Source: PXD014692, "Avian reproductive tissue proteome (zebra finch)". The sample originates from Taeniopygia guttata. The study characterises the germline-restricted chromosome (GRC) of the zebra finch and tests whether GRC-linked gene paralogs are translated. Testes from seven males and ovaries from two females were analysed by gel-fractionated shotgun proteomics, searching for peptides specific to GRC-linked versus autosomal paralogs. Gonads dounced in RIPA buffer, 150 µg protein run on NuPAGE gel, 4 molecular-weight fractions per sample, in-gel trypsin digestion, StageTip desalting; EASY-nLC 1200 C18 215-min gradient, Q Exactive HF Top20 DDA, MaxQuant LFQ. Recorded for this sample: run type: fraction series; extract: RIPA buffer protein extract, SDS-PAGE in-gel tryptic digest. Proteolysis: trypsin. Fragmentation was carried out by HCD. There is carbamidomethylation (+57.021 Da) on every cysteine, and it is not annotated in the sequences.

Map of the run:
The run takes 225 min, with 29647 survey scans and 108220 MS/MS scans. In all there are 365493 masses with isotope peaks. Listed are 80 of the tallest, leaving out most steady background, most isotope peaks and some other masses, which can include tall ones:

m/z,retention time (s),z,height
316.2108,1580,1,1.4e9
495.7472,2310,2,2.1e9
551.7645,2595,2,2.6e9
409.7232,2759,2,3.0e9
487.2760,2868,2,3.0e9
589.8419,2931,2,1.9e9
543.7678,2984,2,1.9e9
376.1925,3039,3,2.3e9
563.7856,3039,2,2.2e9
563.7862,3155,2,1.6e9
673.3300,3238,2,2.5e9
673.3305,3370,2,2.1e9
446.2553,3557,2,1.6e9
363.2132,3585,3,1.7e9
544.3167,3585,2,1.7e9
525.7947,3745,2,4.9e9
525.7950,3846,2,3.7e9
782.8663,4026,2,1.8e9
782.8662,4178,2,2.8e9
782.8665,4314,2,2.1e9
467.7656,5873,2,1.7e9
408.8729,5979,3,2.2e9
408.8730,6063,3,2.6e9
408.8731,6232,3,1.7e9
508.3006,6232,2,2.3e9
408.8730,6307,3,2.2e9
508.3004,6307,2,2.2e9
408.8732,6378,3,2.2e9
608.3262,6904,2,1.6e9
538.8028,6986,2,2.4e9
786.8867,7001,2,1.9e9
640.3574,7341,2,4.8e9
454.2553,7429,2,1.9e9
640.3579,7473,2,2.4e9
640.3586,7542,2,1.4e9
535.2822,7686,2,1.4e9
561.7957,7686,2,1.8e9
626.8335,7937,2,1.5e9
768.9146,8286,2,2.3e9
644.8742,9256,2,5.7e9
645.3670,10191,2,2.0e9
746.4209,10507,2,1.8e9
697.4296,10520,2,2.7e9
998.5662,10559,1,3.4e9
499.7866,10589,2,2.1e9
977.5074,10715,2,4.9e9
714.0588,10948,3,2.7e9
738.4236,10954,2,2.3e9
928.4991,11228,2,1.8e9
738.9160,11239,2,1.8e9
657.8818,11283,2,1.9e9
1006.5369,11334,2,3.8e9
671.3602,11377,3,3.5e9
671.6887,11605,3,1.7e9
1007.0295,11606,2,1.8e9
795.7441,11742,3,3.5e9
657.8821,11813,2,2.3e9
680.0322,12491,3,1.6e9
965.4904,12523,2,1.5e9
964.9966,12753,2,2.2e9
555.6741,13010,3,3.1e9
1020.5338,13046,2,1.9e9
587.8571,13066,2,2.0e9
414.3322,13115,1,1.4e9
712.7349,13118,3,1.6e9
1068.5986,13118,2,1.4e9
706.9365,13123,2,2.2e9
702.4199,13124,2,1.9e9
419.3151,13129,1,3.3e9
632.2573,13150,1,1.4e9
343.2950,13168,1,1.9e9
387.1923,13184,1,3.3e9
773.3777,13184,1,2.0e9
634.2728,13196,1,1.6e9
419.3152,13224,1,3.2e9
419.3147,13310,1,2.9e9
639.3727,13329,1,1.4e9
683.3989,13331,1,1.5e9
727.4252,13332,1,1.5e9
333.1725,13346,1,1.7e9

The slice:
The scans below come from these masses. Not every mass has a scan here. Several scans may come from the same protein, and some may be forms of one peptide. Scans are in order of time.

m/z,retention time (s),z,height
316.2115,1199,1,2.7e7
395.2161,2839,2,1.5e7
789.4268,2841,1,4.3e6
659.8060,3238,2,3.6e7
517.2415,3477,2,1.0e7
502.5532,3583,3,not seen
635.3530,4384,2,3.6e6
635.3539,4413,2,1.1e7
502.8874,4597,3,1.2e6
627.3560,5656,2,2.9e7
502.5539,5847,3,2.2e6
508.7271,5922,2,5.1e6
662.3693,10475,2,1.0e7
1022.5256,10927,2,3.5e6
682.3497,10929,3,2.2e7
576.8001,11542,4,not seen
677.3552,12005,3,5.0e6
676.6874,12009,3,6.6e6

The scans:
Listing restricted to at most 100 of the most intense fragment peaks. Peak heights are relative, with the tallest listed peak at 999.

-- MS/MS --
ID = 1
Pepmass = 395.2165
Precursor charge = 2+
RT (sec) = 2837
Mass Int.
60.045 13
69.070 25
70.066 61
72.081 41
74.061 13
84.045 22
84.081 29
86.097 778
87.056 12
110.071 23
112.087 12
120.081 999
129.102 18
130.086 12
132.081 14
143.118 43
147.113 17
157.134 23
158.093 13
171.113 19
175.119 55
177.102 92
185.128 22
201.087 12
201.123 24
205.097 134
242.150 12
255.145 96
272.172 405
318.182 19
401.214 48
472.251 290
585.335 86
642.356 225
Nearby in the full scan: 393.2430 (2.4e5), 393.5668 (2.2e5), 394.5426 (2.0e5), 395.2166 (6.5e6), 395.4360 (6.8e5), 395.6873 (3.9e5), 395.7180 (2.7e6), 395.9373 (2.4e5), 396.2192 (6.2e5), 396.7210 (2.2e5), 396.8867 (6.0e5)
Top candidate: FGIAEPR
Assignment confidence: 0.99
Competing matches: none
Labelled peaks: imm(P) = 70.066, imm(E-H2O) = 84.045, imm(L/I) = 86.097, imm(R-NH3) = 112.087, imm(F) = 120.081, int GI-CO = 143.118, int IA-CO = 157.134, y1-NH3 = 158.093, int GI = 171.113, y1 = 175.119, a2 = 177.102, int IA = 185.128, int AE = 201.087, b2 = 205.097, int GIA = 242.150, y2-NH3 = 255.145, y2 = 272.172, b3 = 318.182, y3 = 401.214, y4 = 472.251, y5 = 585.335, y6 = 642.356

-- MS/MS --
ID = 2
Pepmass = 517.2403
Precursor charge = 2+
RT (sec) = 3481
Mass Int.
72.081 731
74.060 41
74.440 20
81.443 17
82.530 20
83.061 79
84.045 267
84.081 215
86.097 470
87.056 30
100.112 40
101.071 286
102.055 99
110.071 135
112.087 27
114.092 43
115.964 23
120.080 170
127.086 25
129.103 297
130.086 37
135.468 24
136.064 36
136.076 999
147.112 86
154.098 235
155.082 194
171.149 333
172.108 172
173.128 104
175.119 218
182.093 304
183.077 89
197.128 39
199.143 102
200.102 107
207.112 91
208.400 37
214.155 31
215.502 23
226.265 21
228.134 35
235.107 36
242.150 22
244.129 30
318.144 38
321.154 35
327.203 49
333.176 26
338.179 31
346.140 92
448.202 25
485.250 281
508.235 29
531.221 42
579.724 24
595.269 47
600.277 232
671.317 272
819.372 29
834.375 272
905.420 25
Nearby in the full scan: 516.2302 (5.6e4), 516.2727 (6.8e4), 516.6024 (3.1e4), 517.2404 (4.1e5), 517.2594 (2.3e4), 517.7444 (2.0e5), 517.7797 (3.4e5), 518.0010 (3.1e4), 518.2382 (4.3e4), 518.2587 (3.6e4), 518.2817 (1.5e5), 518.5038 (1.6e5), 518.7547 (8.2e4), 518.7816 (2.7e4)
Top candidate: QAYADFYR
Assignment confidence: 0.99
Competing matches: none
Labelled peaks: imm(Q-NH3) = 84.045, a1 = 101.071, imm(R-NH3) = 112.087, imm(F) = 120.080, imm(Y) = 136.076, a2 = 172.108, y1 = 175.119, b2-H2O = 182.093, b2-NH3 = 183.077, b2 = 200.102, int AY-CO = 207.112, int AY = 235.107, y2-NH3 = 321.154, y2 = 338.179, b3-NH3 = 346.140, y3 = 485.250, prec-H2O^2+ = 508.235, b5-H2O = 531.221, y4 = 600.277, y5 = 671.317, y6 = 834.375, y7 = 905.420

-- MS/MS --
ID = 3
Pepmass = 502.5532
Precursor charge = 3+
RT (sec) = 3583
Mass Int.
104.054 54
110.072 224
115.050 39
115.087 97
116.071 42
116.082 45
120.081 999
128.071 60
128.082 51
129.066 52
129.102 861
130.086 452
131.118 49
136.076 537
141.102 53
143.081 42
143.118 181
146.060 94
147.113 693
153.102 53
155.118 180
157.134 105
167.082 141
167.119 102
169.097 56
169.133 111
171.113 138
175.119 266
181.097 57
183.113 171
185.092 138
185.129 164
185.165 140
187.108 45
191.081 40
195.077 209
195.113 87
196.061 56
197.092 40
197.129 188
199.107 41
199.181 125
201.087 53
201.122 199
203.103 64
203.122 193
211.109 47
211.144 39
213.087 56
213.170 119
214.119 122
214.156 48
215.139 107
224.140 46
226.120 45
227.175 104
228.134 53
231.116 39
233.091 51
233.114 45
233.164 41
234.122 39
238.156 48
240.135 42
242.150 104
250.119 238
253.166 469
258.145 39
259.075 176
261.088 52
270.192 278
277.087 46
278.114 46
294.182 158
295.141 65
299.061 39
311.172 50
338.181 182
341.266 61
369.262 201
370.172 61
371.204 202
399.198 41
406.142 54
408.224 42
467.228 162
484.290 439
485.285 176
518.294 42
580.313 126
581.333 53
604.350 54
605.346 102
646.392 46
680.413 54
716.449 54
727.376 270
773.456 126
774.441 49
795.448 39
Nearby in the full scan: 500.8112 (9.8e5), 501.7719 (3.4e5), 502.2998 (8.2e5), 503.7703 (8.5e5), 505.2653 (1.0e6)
Top candidate: unidentified

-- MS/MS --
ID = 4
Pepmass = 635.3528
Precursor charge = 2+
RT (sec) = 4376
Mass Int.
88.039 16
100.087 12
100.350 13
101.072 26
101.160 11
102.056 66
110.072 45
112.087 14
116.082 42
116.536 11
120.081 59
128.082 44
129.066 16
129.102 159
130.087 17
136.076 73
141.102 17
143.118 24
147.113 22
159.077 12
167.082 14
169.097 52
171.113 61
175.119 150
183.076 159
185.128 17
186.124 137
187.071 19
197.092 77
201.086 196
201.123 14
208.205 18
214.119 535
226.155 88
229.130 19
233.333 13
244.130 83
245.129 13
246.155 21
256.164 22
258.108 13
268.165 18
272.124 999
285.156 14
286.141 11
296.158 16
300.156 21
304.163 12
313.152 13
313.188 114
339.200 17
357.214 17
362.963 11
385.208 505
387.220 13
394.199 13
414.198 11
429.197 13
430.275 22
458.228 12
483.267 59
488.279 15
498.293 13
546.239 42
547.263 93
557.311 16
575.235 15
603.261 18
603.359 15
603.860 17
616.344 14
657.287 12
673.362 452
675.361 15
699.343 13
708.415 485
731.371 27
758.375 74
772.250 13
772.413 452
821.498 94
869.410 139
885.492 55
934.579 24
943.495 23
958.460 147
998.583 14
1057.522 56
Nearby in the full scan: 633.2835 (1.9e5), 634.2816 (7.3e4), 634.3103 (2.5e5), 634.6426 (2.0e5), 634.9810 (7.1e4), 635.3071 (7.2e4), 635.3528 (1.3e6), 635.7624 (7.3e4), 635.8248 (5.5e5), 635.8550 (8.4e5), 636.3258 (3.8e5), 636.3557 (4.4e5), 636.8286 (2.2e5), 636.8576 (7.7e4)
Top candidate: (ac)-SAALLPKPQM(ox)R
Assignment confidence: 0.99
Competing matches: none
Labelled peaks: imm(Q) = 101.072, a1 = 102.056, imm(R-NH3) = 112.087, y1 = 175.119, b2-H2O = 183.076, int AL = 185.128, b2 = 201.086, int PK = 226.155, a3 = 244.130, int AAL = 256.164, b3 = 272.124, a4 = 357.214, b4 = 385.208, y4-CH4SO = 483.267, b5 = 498.293, y4 = 547.263, y5 = 675.361, y6-CH4SO = 708.415, y6 = 772.413, y7-CH4SO = 821.498, y7 = 885.492, y8-CH4SO = 934.579, y8 = 998.583

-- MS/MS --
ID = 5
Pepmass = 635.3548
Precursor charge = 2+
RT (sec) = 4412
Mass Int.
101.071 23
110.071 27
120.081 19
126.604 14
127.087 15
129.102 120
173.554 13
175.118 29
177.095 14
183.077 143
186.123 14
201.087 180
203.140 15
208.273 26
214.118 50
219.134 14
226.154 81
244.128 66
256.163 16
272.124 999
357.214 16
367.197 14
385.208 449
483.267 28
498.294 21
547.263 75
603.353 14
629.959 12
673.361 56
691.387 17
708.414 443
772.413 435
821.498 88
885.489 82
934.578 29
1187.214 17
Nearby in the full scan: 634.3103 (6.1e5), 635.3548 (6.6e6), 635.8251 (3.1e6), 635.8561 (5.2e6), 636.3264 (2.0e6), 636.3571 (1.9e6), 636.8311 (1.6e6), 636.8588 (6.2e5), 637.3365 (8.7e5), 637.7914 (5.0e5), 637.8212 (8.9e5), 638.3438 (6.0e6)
The same precursor as scan 4. The peaks in common include scan 4's b2, b3, b4, b5, y1, y4, y6 and y7.
Top candidate: (ac)-SAALLPKPQM(ox)R
Assignment confidence: 0.98
Competing matches: none
Labelled peaks: imm(Q) = 101.071, y1 = 175.118, b2-H2O = 183.077, b2 = 201.087, int PK = 226.154, a3 = 244.128, int AAL = 256.163, b3 = 272.124, a4 = 357.214, b4-H2O = 367.197, b4 = 385.208, y4-CH4SO = 483.267, b5 = 498.294, y4 = 547.263, prec-CH4SO^2+ = 603.353, y6-CH4SO = 708.414, y6 = 772.413, y7-CH4SO = 821.498, y7 = 885.489, y8-CH4SO = 934.578

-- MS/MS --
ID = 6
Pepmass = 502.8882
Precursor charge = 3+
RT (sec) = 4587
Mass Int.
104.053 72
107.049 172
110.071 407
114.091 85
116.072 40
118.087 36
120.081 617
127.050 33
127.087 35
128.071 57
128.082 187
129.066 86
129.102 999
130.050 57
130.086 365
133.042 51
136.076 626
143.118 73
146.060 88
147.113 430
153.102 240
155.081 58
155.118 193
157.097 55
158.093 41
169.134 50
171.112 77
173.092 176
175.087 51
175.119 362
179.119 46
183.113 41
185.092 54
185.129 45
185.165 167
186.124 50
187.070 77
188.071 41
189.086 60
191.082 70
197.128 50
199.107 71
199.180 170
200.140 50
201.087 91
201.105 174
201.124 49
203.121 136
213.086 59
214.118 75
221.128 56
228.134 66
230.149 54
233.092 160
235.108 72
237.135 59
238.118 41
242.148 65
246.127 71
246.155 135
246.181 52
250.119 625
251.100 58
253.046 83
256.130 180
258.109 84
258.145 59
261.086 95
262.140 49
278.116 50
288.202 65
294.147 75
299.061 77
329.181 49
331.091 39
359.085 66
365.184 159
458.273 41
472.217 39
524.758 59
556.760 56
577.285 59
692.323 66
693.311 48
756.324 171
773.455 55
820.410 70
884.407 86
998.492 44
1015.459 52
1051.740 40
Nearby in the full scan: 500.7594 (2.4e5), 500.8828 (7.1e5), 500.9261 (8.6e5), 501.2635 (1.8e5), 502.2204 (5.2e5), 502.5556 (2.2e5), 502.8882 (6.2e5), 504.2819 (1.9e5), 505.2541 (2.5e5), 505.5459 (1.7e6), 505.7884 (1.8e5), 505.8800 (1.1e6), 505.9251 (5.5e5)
Top candidate: NYDPMKDFEAM(ox)K at M+2
Assignment confidence: 0.99
Competing matches: none
Labelled peaks: imm(M) = 104.053, imm(F) = 120.081, y1-H2O = 129.102, y1-NH3 = 130.086, imm(Y) = 136.076, y1 = 147.113, y2-CH4SO = 230.149, a2 = 250.119, b2-NH3 = 261.086, b2 = 278.116, y2 = 294.147, y3 = 365.184, y9-CH4SO^2+ = 524.758, y9^2+ = 556.760, y6-CH4SO = 692.323, y6 = 756.324, y7 = 884.407, y8 = 1015.459

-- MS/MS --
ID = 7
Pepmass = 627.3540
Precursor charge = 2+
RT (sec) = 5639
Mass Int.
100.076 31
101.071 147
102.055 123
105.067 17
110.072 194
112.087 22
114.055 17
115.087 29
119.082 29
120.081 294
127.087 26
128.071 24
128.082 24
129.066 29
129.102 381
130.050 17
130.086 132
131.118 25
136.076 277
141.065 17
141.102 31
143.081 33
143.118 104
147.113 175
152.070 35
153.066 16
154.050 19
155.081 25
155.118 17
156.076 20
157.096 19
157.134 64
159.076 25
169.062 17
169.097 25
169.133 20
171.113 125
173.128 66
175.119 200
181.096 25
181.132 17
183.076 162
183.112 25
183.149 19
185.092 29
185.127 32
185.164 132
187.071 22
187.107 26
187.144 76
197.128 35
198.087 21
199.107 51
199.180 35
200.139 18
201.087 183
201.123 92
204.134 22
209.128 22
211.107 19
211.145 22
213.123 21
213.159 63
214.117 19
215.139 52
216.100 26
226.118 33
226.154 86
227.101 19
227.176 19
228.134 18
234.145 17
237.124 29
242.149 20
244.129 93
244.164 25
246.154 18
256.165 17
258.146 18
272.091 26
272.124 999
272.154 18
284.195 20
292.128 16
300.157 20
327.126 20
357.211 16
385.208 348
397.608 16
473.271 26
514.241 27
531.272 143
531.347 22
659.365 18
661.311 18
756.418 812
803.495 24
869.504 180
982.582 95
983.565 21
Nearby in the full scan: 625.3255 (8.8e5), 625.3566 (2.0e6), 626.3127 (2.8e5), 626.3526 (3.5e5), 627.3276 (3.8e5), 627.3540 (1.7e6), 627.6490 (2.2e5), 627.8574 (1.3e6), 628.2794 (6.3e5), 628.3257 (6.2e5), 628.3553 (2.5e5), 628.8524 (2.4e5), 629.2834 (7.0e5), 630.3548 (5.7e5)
Against scan 4, the neutral mass is about 16.00 Da lighter. Shared peaks include that scan's b2, b3, b4 and y1. Shifted by that mass: that scan's y4 to 531.272, y5 to 659.365, y6 to 756.418, y7 to 869.504, y8 to 982.582.
Top candidate: (ac)-SAALLPKPQMR
Assignment confidence: 0.99
Competing matches: none
Labelled peaks: imm(Q) = 101.071, a1 = 102.055, imm(R-NH3) = 112.087, int AA-CO = 115.087, b1 = 130.050, int AA = 143.081, int AL-CO = 157.134, y1 = 175.119, b2-H2O = 183.076, int LP-CO = 183.149, int AL = 185.127, int LL-CO = 199.180, b2 = 201.087, int LP = 211.145, int PQ = 226.118, int PK = 226.154, int LL = 227.176, a3 = 244.129, int AAL = 256.165, b3 = 272.124, a4 = 357.211, b4 = 385.208, y4-NH3 = 514.241, y4 = 531.272, y5 = 659.365, y6 = 756.418, y7 = 869.504, y8 = 982.582

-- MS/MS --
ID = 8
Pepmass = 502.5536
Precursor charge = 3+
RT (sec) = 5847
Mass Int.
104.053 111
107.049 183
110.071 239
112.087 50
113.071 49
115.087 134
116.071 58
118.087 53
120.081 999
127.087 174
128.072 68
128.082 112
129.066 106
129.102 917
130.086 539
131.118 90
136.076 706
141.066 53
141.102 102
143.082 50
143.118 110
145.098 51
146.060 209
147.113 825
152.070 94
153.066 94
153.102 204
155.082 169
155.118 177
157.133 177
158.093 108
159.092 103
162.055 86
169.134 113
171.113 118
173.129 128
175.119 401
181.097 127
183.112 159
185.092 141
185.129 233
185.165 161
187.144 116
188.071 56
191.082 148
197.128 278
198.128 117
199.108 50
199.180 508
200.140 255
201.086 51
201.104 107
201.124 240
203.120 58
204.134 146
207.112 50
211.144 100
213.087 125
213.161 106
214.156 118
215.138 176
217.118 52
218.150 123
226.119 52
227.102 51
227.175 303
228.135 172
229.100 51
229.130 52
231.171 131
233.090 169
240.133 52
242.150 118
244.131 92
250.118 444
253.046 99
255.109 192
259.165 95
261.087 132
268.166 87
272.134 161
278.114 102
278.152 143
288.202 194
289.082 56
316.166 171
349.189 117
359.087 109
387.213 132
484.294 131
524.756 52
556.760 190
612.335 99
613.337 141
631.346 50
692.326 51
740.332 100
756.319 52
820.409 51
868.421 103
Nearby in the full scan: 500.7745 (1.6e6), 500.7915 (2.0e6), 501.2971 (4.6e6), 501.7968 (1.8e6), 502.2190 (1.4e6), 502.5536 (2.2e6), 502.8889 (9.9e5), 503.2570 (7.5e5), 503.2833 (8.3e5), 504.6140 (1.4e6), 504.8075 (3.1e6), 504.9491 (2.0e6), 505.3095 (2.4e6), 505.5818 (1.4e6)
Top candidate: NYDPM(ox)KDFEAMK at M+1
Assignment confidence: 0.95
Competing matches: none
Labelled peaks: imm(M) = 104.053, imm(F) = 120.081, y1-H2O = 129.102, y1-NH3 = 130.086, imm(Y) = 136.076, y1 = 147.113, a2 = 250.118, b2-NH3 = 261.087, b2 = 278.114, y2 = 278.152, y3 = 349.189, y9^2+ = 556.760, y6 = 740.332, y7 = 868.421

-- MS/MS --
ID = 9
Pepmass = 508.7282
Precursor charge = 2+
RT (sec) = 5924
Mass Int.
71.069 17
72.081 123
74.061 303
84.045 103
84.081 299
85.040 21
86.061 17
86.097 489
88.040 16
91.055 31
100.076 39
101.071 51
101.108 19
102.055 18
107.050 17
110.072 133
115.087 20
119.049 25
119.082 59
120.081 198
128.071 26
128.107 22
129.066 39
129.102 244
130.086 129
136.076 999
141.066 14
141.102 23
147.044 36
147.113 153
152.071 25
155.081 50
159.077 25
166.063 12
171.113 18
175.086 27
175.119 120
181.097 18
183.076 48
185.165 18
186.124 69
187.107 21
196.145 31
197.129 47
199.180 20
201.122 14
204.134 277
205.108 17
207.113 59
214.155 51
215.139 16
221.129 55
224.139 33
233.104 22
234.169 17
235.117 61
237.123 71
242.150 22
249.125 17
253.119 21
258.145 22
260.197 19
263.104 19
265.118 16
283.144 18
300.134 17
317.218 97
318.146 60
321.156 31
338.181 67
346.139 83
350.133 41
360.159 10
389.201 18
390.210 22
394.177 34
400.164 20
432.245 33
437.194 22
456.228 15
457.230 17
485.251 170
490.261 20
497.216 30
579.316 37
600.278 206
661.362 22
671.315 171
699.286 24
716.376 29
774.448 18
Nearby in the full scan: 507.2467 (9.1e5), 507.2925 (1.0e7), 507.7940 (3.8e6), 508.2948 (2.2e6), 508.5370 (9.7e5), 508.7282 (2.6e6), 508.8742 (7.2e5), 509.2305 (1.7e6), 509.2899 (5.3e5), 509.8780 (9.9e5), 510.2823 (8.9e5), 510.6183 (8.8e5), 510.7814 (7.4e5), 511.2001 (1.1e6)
Against scan 2, the neutral mass is about 17.02 Da lighter. The peaks in common include that scan's y1, y2, y3, y4 and y5. Moved by the same mass: that scan's b2 to 183.076.
Top candidate: (pyro)-QAYADFYR
Assignment confidence: 0.99
Competing matches: none
Labelled peaks: a1 = 84.045, imm(D) = 88.040, imm(Q) = 101.071, imm(F) = 120.081, imm(Y) = 136.076, a2 = 155.081, y1 = 175.119, b2 = 183.076, a3 = 318.146, y2-NH3 = 321.156, y2 = 338.181, b3 = 346.139, int YAD = 350.133, y3 = 485.251, y4 = 600.278, y5 = 671.315

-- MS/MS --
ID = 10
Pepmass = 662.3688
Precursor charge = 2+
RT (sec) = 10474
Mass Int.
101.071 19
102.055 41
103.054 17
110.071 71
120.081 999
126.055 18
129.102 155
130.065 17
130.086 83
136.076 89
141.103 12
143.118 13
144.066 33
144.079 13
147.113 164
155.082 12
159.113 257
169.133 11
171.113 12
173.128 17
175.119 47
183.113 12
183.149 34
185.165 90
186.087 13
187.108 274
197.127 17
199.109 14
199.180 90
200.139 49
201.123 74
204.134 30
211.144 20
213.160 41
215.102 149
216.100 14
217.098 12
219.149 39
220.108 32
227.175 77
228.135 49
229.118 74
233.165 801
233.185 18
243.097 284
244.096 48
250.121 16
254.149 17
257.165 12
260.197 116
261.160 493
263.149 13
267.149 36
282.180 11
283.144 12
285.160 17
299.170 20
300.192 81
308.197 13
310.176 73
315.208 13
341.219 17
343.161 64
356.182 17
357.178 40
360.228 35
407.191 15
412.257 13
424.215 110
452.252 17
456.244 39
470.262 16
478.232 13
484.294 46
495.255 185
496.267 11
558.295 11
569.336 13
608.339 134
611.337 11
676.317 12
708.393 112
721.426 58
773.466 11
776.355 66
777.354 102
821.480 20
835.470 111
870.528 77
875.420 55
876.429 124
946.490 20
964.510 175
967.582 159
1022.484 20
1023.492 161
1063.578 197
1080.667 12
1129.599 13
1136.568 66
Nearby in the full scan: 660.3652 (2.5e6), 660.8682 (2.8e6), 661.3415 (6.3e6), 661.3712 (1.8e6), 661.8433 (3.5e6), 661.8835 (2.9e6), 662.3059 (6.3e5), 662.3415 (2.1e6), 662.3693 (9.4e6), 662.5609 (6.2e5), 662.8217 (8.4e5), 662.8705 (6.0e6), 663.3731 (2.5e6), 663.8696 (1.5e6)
Top candidate: FLVENILANYK
Assignment confidence: 0.99
Competing matches: none
Labelled peaks: imm(E) = 102.055, imm(F) = 120.081, y1-H2O = 129.102, y1-NH3 = 130.086, imm(Y) = 136.076, y1 = 147.113, int LV-CO = 185.165, int AN = 186.087, int IL-CO = 199.180, int NI-CO = 200.139, int VE-CO = 201.123, int LV = 213.160, int IL = 227.175, int NI = 228.135, int VE = 229.118, a2 = 233.165, b2 = 261.160, int LAN = 299.170, y2 = 310.176, int NIL = 341.219, int VEN = 343.161, int ENI = 357.178, b3 = 360.228, y3-NH3 = 407.191, int NILA = 412.257, y3 = 424.215, int LVEN = 456.244, int ENIL = 470.262, y4-NH3 = 478.232, y4 = 495.255, y5 = 608.339, y6 = 721.426, y7 = 835.470, y8-H2O = 946.490, y8 = 964.510, y9 = 1063.578

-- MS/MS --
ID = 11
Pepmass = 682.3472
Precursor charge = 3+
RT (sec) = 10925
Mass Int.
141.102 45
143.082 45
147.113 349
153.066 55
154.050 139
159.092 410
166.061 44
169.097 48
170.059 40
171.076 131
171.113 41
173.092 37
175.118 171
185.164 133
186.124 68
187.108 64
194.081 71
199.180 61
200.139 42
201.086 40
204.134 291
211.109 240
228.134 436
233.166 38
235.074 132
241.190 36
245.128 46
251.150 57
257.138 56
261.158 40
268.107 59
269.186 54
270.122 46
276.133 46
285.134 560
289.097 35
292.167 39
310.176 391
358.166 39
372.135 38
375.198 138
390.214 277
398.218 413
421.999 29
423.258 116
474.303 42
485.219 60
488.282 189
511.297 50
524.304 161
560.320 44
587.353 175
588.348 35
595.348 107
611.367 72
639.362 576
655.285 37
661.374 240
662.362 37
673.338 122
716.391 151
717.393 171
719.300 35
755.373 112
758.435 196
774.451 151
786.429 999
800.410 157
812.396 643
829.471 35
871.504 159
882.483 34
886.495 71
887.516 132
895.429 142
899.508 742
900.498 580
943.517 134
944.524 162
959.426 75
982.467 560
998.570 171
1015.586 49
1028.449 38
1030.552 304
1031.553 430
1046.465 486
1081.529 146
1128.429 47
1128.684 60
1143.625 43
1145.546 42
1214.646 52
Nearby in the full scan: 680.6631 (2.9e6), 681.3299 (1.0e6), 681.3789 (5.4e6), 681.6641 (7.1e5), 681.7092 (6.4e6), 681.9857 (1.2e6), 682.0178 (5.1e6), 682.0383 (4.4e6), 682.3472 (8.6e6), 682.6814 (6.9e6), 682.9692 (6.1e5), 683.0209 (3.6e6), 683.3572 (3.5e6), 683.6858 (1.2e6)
Top candidate: FHLLGAFLVSM(ox)GCATLYK at M+1
Assignment confidence: 0.99
Competing matches: none
Labelled peaks: y1 = 147.113, int VS-H2O = 169.097, int LG = 171.113, int AT = 173.092, int VS = 187.108, int FL-CO = 233.166, int SM(ox) = 235.074, int HL = 251.150, a2 = 257.138, int FL = 261.158, int GAF = 276.133, b2 = 285.134, int GCA = 289.097, y2-H2O = 292.167, y2 = 310.176, b3 = 398.218, y3 = 423.258, b4 = 511.297, y4 = 524.304, y5 = 595.348, a6 = 611.367, b6 = 639.362, y6 = 755.373, a7 = 758.435, b7 = 786.429, y7 = 812.396, y8-CH4SO = 895.429, b8 = 899.508, y8 = 959.426, y9-CH4SO = 982.467, b9 = 998.570, y9-H2O = 1028.449, y9 = 1046.465, y10-CH4SO = 1081.529, y10 = 1145.546, b11-H2O = 1214.646

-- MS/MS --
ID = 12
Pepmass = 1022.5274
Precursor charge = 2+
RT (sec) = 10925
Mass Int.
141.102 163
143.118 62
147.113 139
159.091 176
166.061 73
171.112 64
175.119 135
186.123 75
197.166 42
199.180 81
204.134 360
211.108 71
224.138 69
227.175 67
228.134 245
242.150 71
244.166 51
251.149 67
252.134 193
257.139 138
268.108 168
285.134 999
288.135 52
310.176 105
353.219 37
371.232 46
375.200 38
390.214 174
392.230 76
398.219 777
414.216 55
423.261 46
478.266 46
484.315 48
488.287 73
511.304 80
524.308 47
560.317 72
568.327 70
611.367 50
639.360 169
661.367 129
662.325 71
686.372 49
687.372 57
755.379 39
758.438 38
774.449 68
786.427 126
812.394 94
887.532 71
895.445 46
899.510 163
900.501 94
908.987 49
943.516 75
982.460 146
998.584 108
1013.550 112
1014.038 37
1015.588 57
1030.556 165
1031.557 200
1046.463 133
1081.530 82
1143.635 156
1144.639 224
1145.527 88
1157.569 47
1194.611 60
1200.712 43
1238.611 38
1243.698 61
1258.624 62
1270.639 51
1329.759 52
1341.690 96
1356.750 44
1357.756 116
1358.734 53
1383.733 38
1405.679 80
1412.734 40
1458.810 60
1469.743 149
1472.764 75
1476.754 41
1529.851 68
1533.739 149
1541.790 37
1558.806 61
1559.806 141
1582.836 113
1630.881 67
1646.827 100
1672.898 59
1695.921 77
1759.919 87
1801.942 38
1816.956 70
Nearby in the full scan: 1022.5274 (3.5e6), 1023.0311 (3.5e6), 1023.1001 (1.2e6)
Top candidate: FHLLGAFLVSM(ox)GCATLYK
Assignment confidence: 0.99
Competing matches: none
Labelled peaks: y1 = 147.113, int LGA = 242.150, a2 = 257.139, b2 = 285.134, y2 = 310.176, b3 = 398.219, y3 = 423.261, b4 = 511.304, y4 = 524.308, b5 = 568.327, a6 = 611.367, b6 = 639.360, y6 = 755.379, a7 = 758.438, b7 = 786.427, y7 = 812.394, b8 = 899.510, y9-CH4SO = 982.460, b9 = 998.584, y9 = 1046.463, y10-CH4SO = 1081.530, y10 = 1145.527, y11-CH4SO = 1194.611, y11 = 1258.624, y12-CH4SO = 1341.690, y12 = 1405.679, y14-CH4SO = 1469.743, y14 = 1533.739, y15-CH4SO = 1582.836, y15 = 1646.827, y16-CH4SO = 1695.921, y16 = 1759.919
Probably mixed in: KLELSDNVISGGLEVLAER, charge 2, m/z 1021.56; its peaks: y1 = 175.119, y3 = 375.200, b4 = 484.315, b6 = 686.372, y9 = 943.516, y10 = 1030.556, y11 = 1143.635, y13 = 1356.750, y15 = 1558.806

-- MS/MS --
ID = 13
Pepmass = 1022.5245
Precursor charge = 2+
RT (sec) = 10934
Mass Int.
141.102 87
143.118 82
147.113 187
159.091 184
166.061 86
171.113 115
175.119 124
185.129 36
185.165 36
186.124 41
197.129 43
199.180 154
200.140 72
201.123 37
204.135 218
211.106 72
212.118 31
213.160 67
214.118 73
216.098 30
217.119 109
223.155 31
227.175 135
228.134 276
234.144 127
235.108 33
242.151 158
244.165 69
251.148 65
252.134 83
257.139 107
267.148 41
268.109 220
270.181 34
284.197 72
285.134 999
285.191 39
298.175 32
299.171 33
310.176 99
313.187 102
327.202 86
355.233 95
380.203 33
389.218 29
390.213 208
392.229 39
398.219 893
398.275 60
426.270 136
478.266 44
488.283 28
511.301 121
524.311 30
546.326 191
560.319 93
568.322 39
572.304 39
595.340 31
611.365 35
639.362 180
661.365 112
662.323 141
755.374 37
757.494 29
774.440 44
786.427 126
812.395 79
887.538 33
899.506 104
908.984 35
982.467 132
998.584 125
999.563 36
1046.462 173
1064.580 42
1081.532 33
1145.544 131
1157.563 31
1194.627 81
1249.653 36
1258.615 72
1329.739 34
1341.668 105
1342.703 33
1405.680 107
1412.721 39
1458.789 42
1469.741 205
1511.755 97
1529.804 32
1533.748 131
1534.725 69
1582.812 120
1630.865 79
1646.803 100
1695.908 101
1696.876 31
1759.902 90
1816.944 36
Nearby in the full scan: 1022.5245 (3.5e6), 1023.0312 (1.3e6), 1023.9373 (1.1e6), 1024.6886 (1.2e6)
Same precursor as scan 12 and at about the same time. Shared peaks include that scan's y7, y9, y10, y11, y12, y14, y15 and y16.
Top candidate: FHLLGAFLVSM(ox)GCATLYK
Assignment confidence: 0.99
Competing matches: none
Labelled peaks: y1 = 147.113, int LGA = 242.151, a2 = 257.139, int LLG = 284.197, b2 = 285.134, y2 = 310.176, int LLGA = 355.233, b3-H2O = 380.203, int LGAF = 389.218, b3 = 398.219, b4 = 511.301, y4 = 524.311, b5 = 568.322, y5 = 595.340, a6 = 611.365, b6 = 639.362, y6 = 755.374, b7 = 786.427, y7 = 812.395, b8 = 899.506, y9-CH4SO = 982.467, b9 = 998.584, y9 = 1046.462, y10-CH4SO = 1081.532, y10 = 1145.544, y11 = 1258.615, y12 = 1405.680, y13-CH4SO = 1412.721, y14-CH4SO = 1469.741, y14 = 1533.748, y15 = 1646.803, y16-CH4SO = 1695.908, y16 = 1759.902

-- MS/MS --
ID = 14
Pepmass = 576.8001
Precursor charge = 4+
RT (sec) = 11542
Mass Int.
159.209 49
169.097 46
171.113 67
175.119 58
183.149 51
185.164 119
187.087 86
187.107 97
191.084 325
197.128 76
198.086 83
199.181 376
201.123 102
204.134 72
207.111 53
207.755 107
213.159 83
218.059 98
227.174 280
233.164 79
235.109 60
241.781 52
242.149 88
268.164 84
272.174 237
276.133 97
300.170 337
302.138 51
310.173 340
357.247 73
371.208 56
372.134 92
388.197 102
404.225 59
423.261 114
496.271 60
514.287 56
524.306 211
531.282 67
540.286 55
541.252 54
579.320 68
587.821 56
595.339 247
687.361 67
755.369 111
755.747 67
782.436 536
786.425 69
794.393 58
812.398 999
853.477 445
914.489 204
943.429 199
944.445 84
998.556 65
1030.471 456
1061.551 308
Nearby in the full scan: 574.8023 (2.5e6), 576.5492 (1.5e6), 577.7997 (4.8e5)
Top candidate: M(ox)KFHLLGAFLVSMGCATLYK at M+1
Assignment confidence: 0.90
Competing matches: MKFH(ox)LLGAFLVSMGCATLYK at M+1 [0.05]
The peaks do not settle the modification site.
Labelled peaks (first sequence): int VS-H2O = 169.097, int LG = 171.113, int LV-CO = 185.164, int VS = 187.107, int LL-CO = 199.181, int LV = 213.159, int GC = 218.059, int LL = 227.174, int LGA = 242.149, b2 = 276.133, y2 = 310.173, y3 = 423.261, y4 = 524.306, b9^2+ = 531.282, b10-NH3^2+ = 579.320, b10^2+ = 587.821, y5 = 595.339, y6 = 755.369, b6 = 786.425, y7-H2O = 794.393, y7 = 812.398, b8 = 914.489, y8 = 943.429, y9 = 1030.471, b9 = 1061.551

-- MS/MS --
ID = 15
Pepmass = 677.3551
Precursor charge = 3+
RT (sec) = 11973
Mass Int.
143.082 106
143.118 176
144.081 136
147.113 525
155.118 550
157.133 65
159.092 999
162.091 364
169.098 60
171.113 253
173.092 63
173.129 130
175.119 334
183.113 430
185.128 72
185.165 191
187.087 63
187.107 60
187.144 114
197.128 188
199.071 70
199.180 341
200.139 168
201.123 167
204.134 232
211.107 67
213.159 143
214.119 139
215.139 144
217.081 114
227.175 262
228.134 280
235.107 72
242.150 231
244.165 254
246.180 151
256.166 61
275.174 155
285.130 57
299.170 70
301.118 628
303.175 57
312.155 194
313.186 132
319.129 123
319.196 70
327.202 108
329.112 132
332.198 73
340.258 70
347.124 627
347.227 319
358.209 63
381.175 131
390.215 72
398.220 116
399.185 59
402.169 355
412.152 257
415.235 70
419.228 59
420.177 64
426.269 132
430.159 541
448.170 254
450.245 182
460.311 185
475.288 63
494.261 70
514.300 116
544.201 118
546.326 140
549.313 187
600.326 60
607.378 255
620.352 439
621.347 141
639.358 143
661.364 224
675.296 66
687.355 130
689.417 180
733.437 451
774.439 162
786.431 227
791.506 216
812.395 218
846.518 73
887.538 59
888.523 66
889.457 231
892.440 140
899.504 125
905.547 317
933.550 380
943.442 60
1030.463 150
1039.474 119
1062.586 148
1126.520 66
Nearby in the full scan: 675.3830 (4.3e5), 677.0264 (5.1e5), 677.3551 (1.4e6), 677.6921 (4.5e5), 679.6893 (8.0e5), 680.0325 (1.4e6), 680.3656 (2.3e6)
Top candidate: FHLLGAFLVSMGCATLYK at M+2
Assignment confidence: 0.80
Competing matches: none of these [0.20]
Labelled peaks: y1 = 147.113, b2 = 285.130, b3 = 398.220, b6-H2O = 621.347, b6 = 639.358, b7 = 786.431, y7 = 812.395, b8 = 899.504, y8 = 943.442, y9 = 1030.463

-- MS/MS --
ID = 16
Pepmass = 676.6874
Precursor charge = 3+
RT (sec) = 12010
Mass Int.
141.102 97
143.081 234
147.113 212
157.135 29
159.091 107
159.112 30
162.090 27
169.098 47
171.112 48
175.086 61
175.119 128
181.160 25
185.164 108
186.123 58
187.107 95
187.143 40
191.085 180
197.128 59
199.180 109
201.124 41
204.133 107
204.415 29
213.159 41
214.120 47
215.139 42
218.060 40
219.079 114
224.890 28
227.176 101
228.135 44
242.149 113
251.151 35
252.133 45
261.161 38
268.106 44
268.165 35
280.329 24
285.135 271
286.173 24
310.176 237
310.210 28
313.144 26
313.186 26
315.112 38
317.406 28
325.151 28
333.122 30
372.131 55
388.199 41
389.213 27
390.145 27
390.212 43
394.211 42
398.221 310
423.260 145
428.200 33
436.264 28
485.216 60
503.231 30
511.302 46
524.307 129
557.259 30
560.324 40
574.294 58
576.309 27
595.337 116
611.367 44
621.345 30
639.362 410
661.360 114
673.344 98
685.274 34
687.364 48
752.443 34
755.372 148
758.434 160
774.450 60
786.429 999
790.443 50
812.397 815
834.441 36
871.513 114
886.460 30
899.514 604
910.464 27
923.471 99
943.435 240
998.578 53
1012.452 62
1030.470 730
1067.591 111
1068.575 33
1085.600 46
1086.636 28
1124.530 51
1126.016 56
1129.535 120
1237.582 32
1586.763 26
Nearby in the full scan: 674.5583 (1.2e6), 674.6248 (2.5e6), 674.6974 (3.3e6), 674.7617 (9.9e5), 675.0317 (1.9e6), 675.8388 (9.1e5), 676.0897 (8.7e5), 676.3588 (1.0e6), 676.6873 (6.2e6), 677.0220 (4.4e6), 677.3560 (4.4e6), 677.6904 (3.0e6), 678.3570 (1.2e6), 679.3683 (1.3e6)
Compared with scan 13, the neutral mass is about 15.99 Da lighter. The peaks in common include scan 13's b7, b8, b9, y1, y2, y4, y6 and y7. Shifted by that mass: that scan's y9 to 1030.470, y10 to 1129.535.
Top candidate: FHLLGAFLVSMGCATLYK
Assignment confidence: 0.99
Competing matches: none
Labelled peaks: y1 = 147.113, int VS-CO = 159.112, int VS-H2O = 169.098, int LG = 171.112, int LV-CO = 185.164, int VS = 187.107, int TL-CO = 187.143, int SM-CO = 191.085, int TL-H2O = 197.128, int LL-CO = 199.180, int LV = 213.159, int TL = 215.139, int GC = 218.060, int SM = 219.079, int LL = 227.176, int LGA = 242.149, int HL = 251.151, int FL = 261.161, b2 = 285.135, y2 = 310.176, int CAT-H2O = 315.112, int CAT = 333.122, int GCAT = 390.145, b3 = 398.221, y3 = 423.260, b4 = 511.302, y4 = 524.307, a6 = 611.367, b6-H2O = 621.345, b6 = 639.362, y6 = 755.372, a7 = 758.434, b7 = 786.429, y7 = 812.397, a8 = 871.513, b8 = 899.514, y8 = 943.435, b9 = 998.578, y9-H2O = 1012.452, y9 = 1030.470, y10 = 1129.535

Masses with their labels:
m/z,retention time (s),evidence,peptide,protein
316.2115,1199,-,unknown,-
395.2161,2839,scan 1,FGIAEPR,COX6C
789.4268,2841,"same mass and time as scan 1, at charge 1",FGIAEPR,COX6C
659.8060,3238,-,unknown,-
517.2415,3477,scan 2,QAYADFYR,COX6C
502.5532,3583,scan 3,unknown,-
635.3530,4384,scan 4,(ac)-SAALLPKPQM(ox)R,COX6C
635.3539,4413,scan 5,(ac)-SAALLPKPQM(ox)R,COX6C
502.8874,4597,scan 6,NYDPMKDFEAM(ox)K at M+2,COX6C
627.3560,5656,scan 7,(ac)-SAALLPKPQMR,COX6C
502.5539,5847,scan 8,NYDPM(ox)KDFEAMK at M+1,COX6C
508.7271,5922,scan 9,(pyro)-QAYADFYR,COX6C
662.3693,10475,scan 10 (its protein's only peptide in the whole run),FLVENILANYK,RAB32 (rests on one peptide)
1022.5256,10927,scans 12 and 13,FHLLGAFLVSM(ox)GCATLYK,COX6C
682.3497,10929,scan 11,FHLLGAFLVSM(ox)GCATLYK at M+1,COX6C
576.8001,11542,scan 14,M(ox)KFHLLGAFLVSMGCATLYK at M+1 (site uncertain),COX6C
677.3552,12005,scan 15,FHLLGAFLVSMGCATLYK at M+2 (uncertain),"COX6C, if the peptide is right"
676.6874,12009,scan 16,FHLLGAFLVSMGCATLYK,COX6C

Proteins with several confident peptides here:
- Scans 1, 2, 4, 5, 6, 7, 8, 9, 11, 12, 13, 14 and 16: 6 peptides of Cytochrome c oxidase subunit 6C (COX6C, H0ZP77). These scans cover residues 32-42, 49-75 and 77-96 of its 107 residues. Scan 15 may belong here too.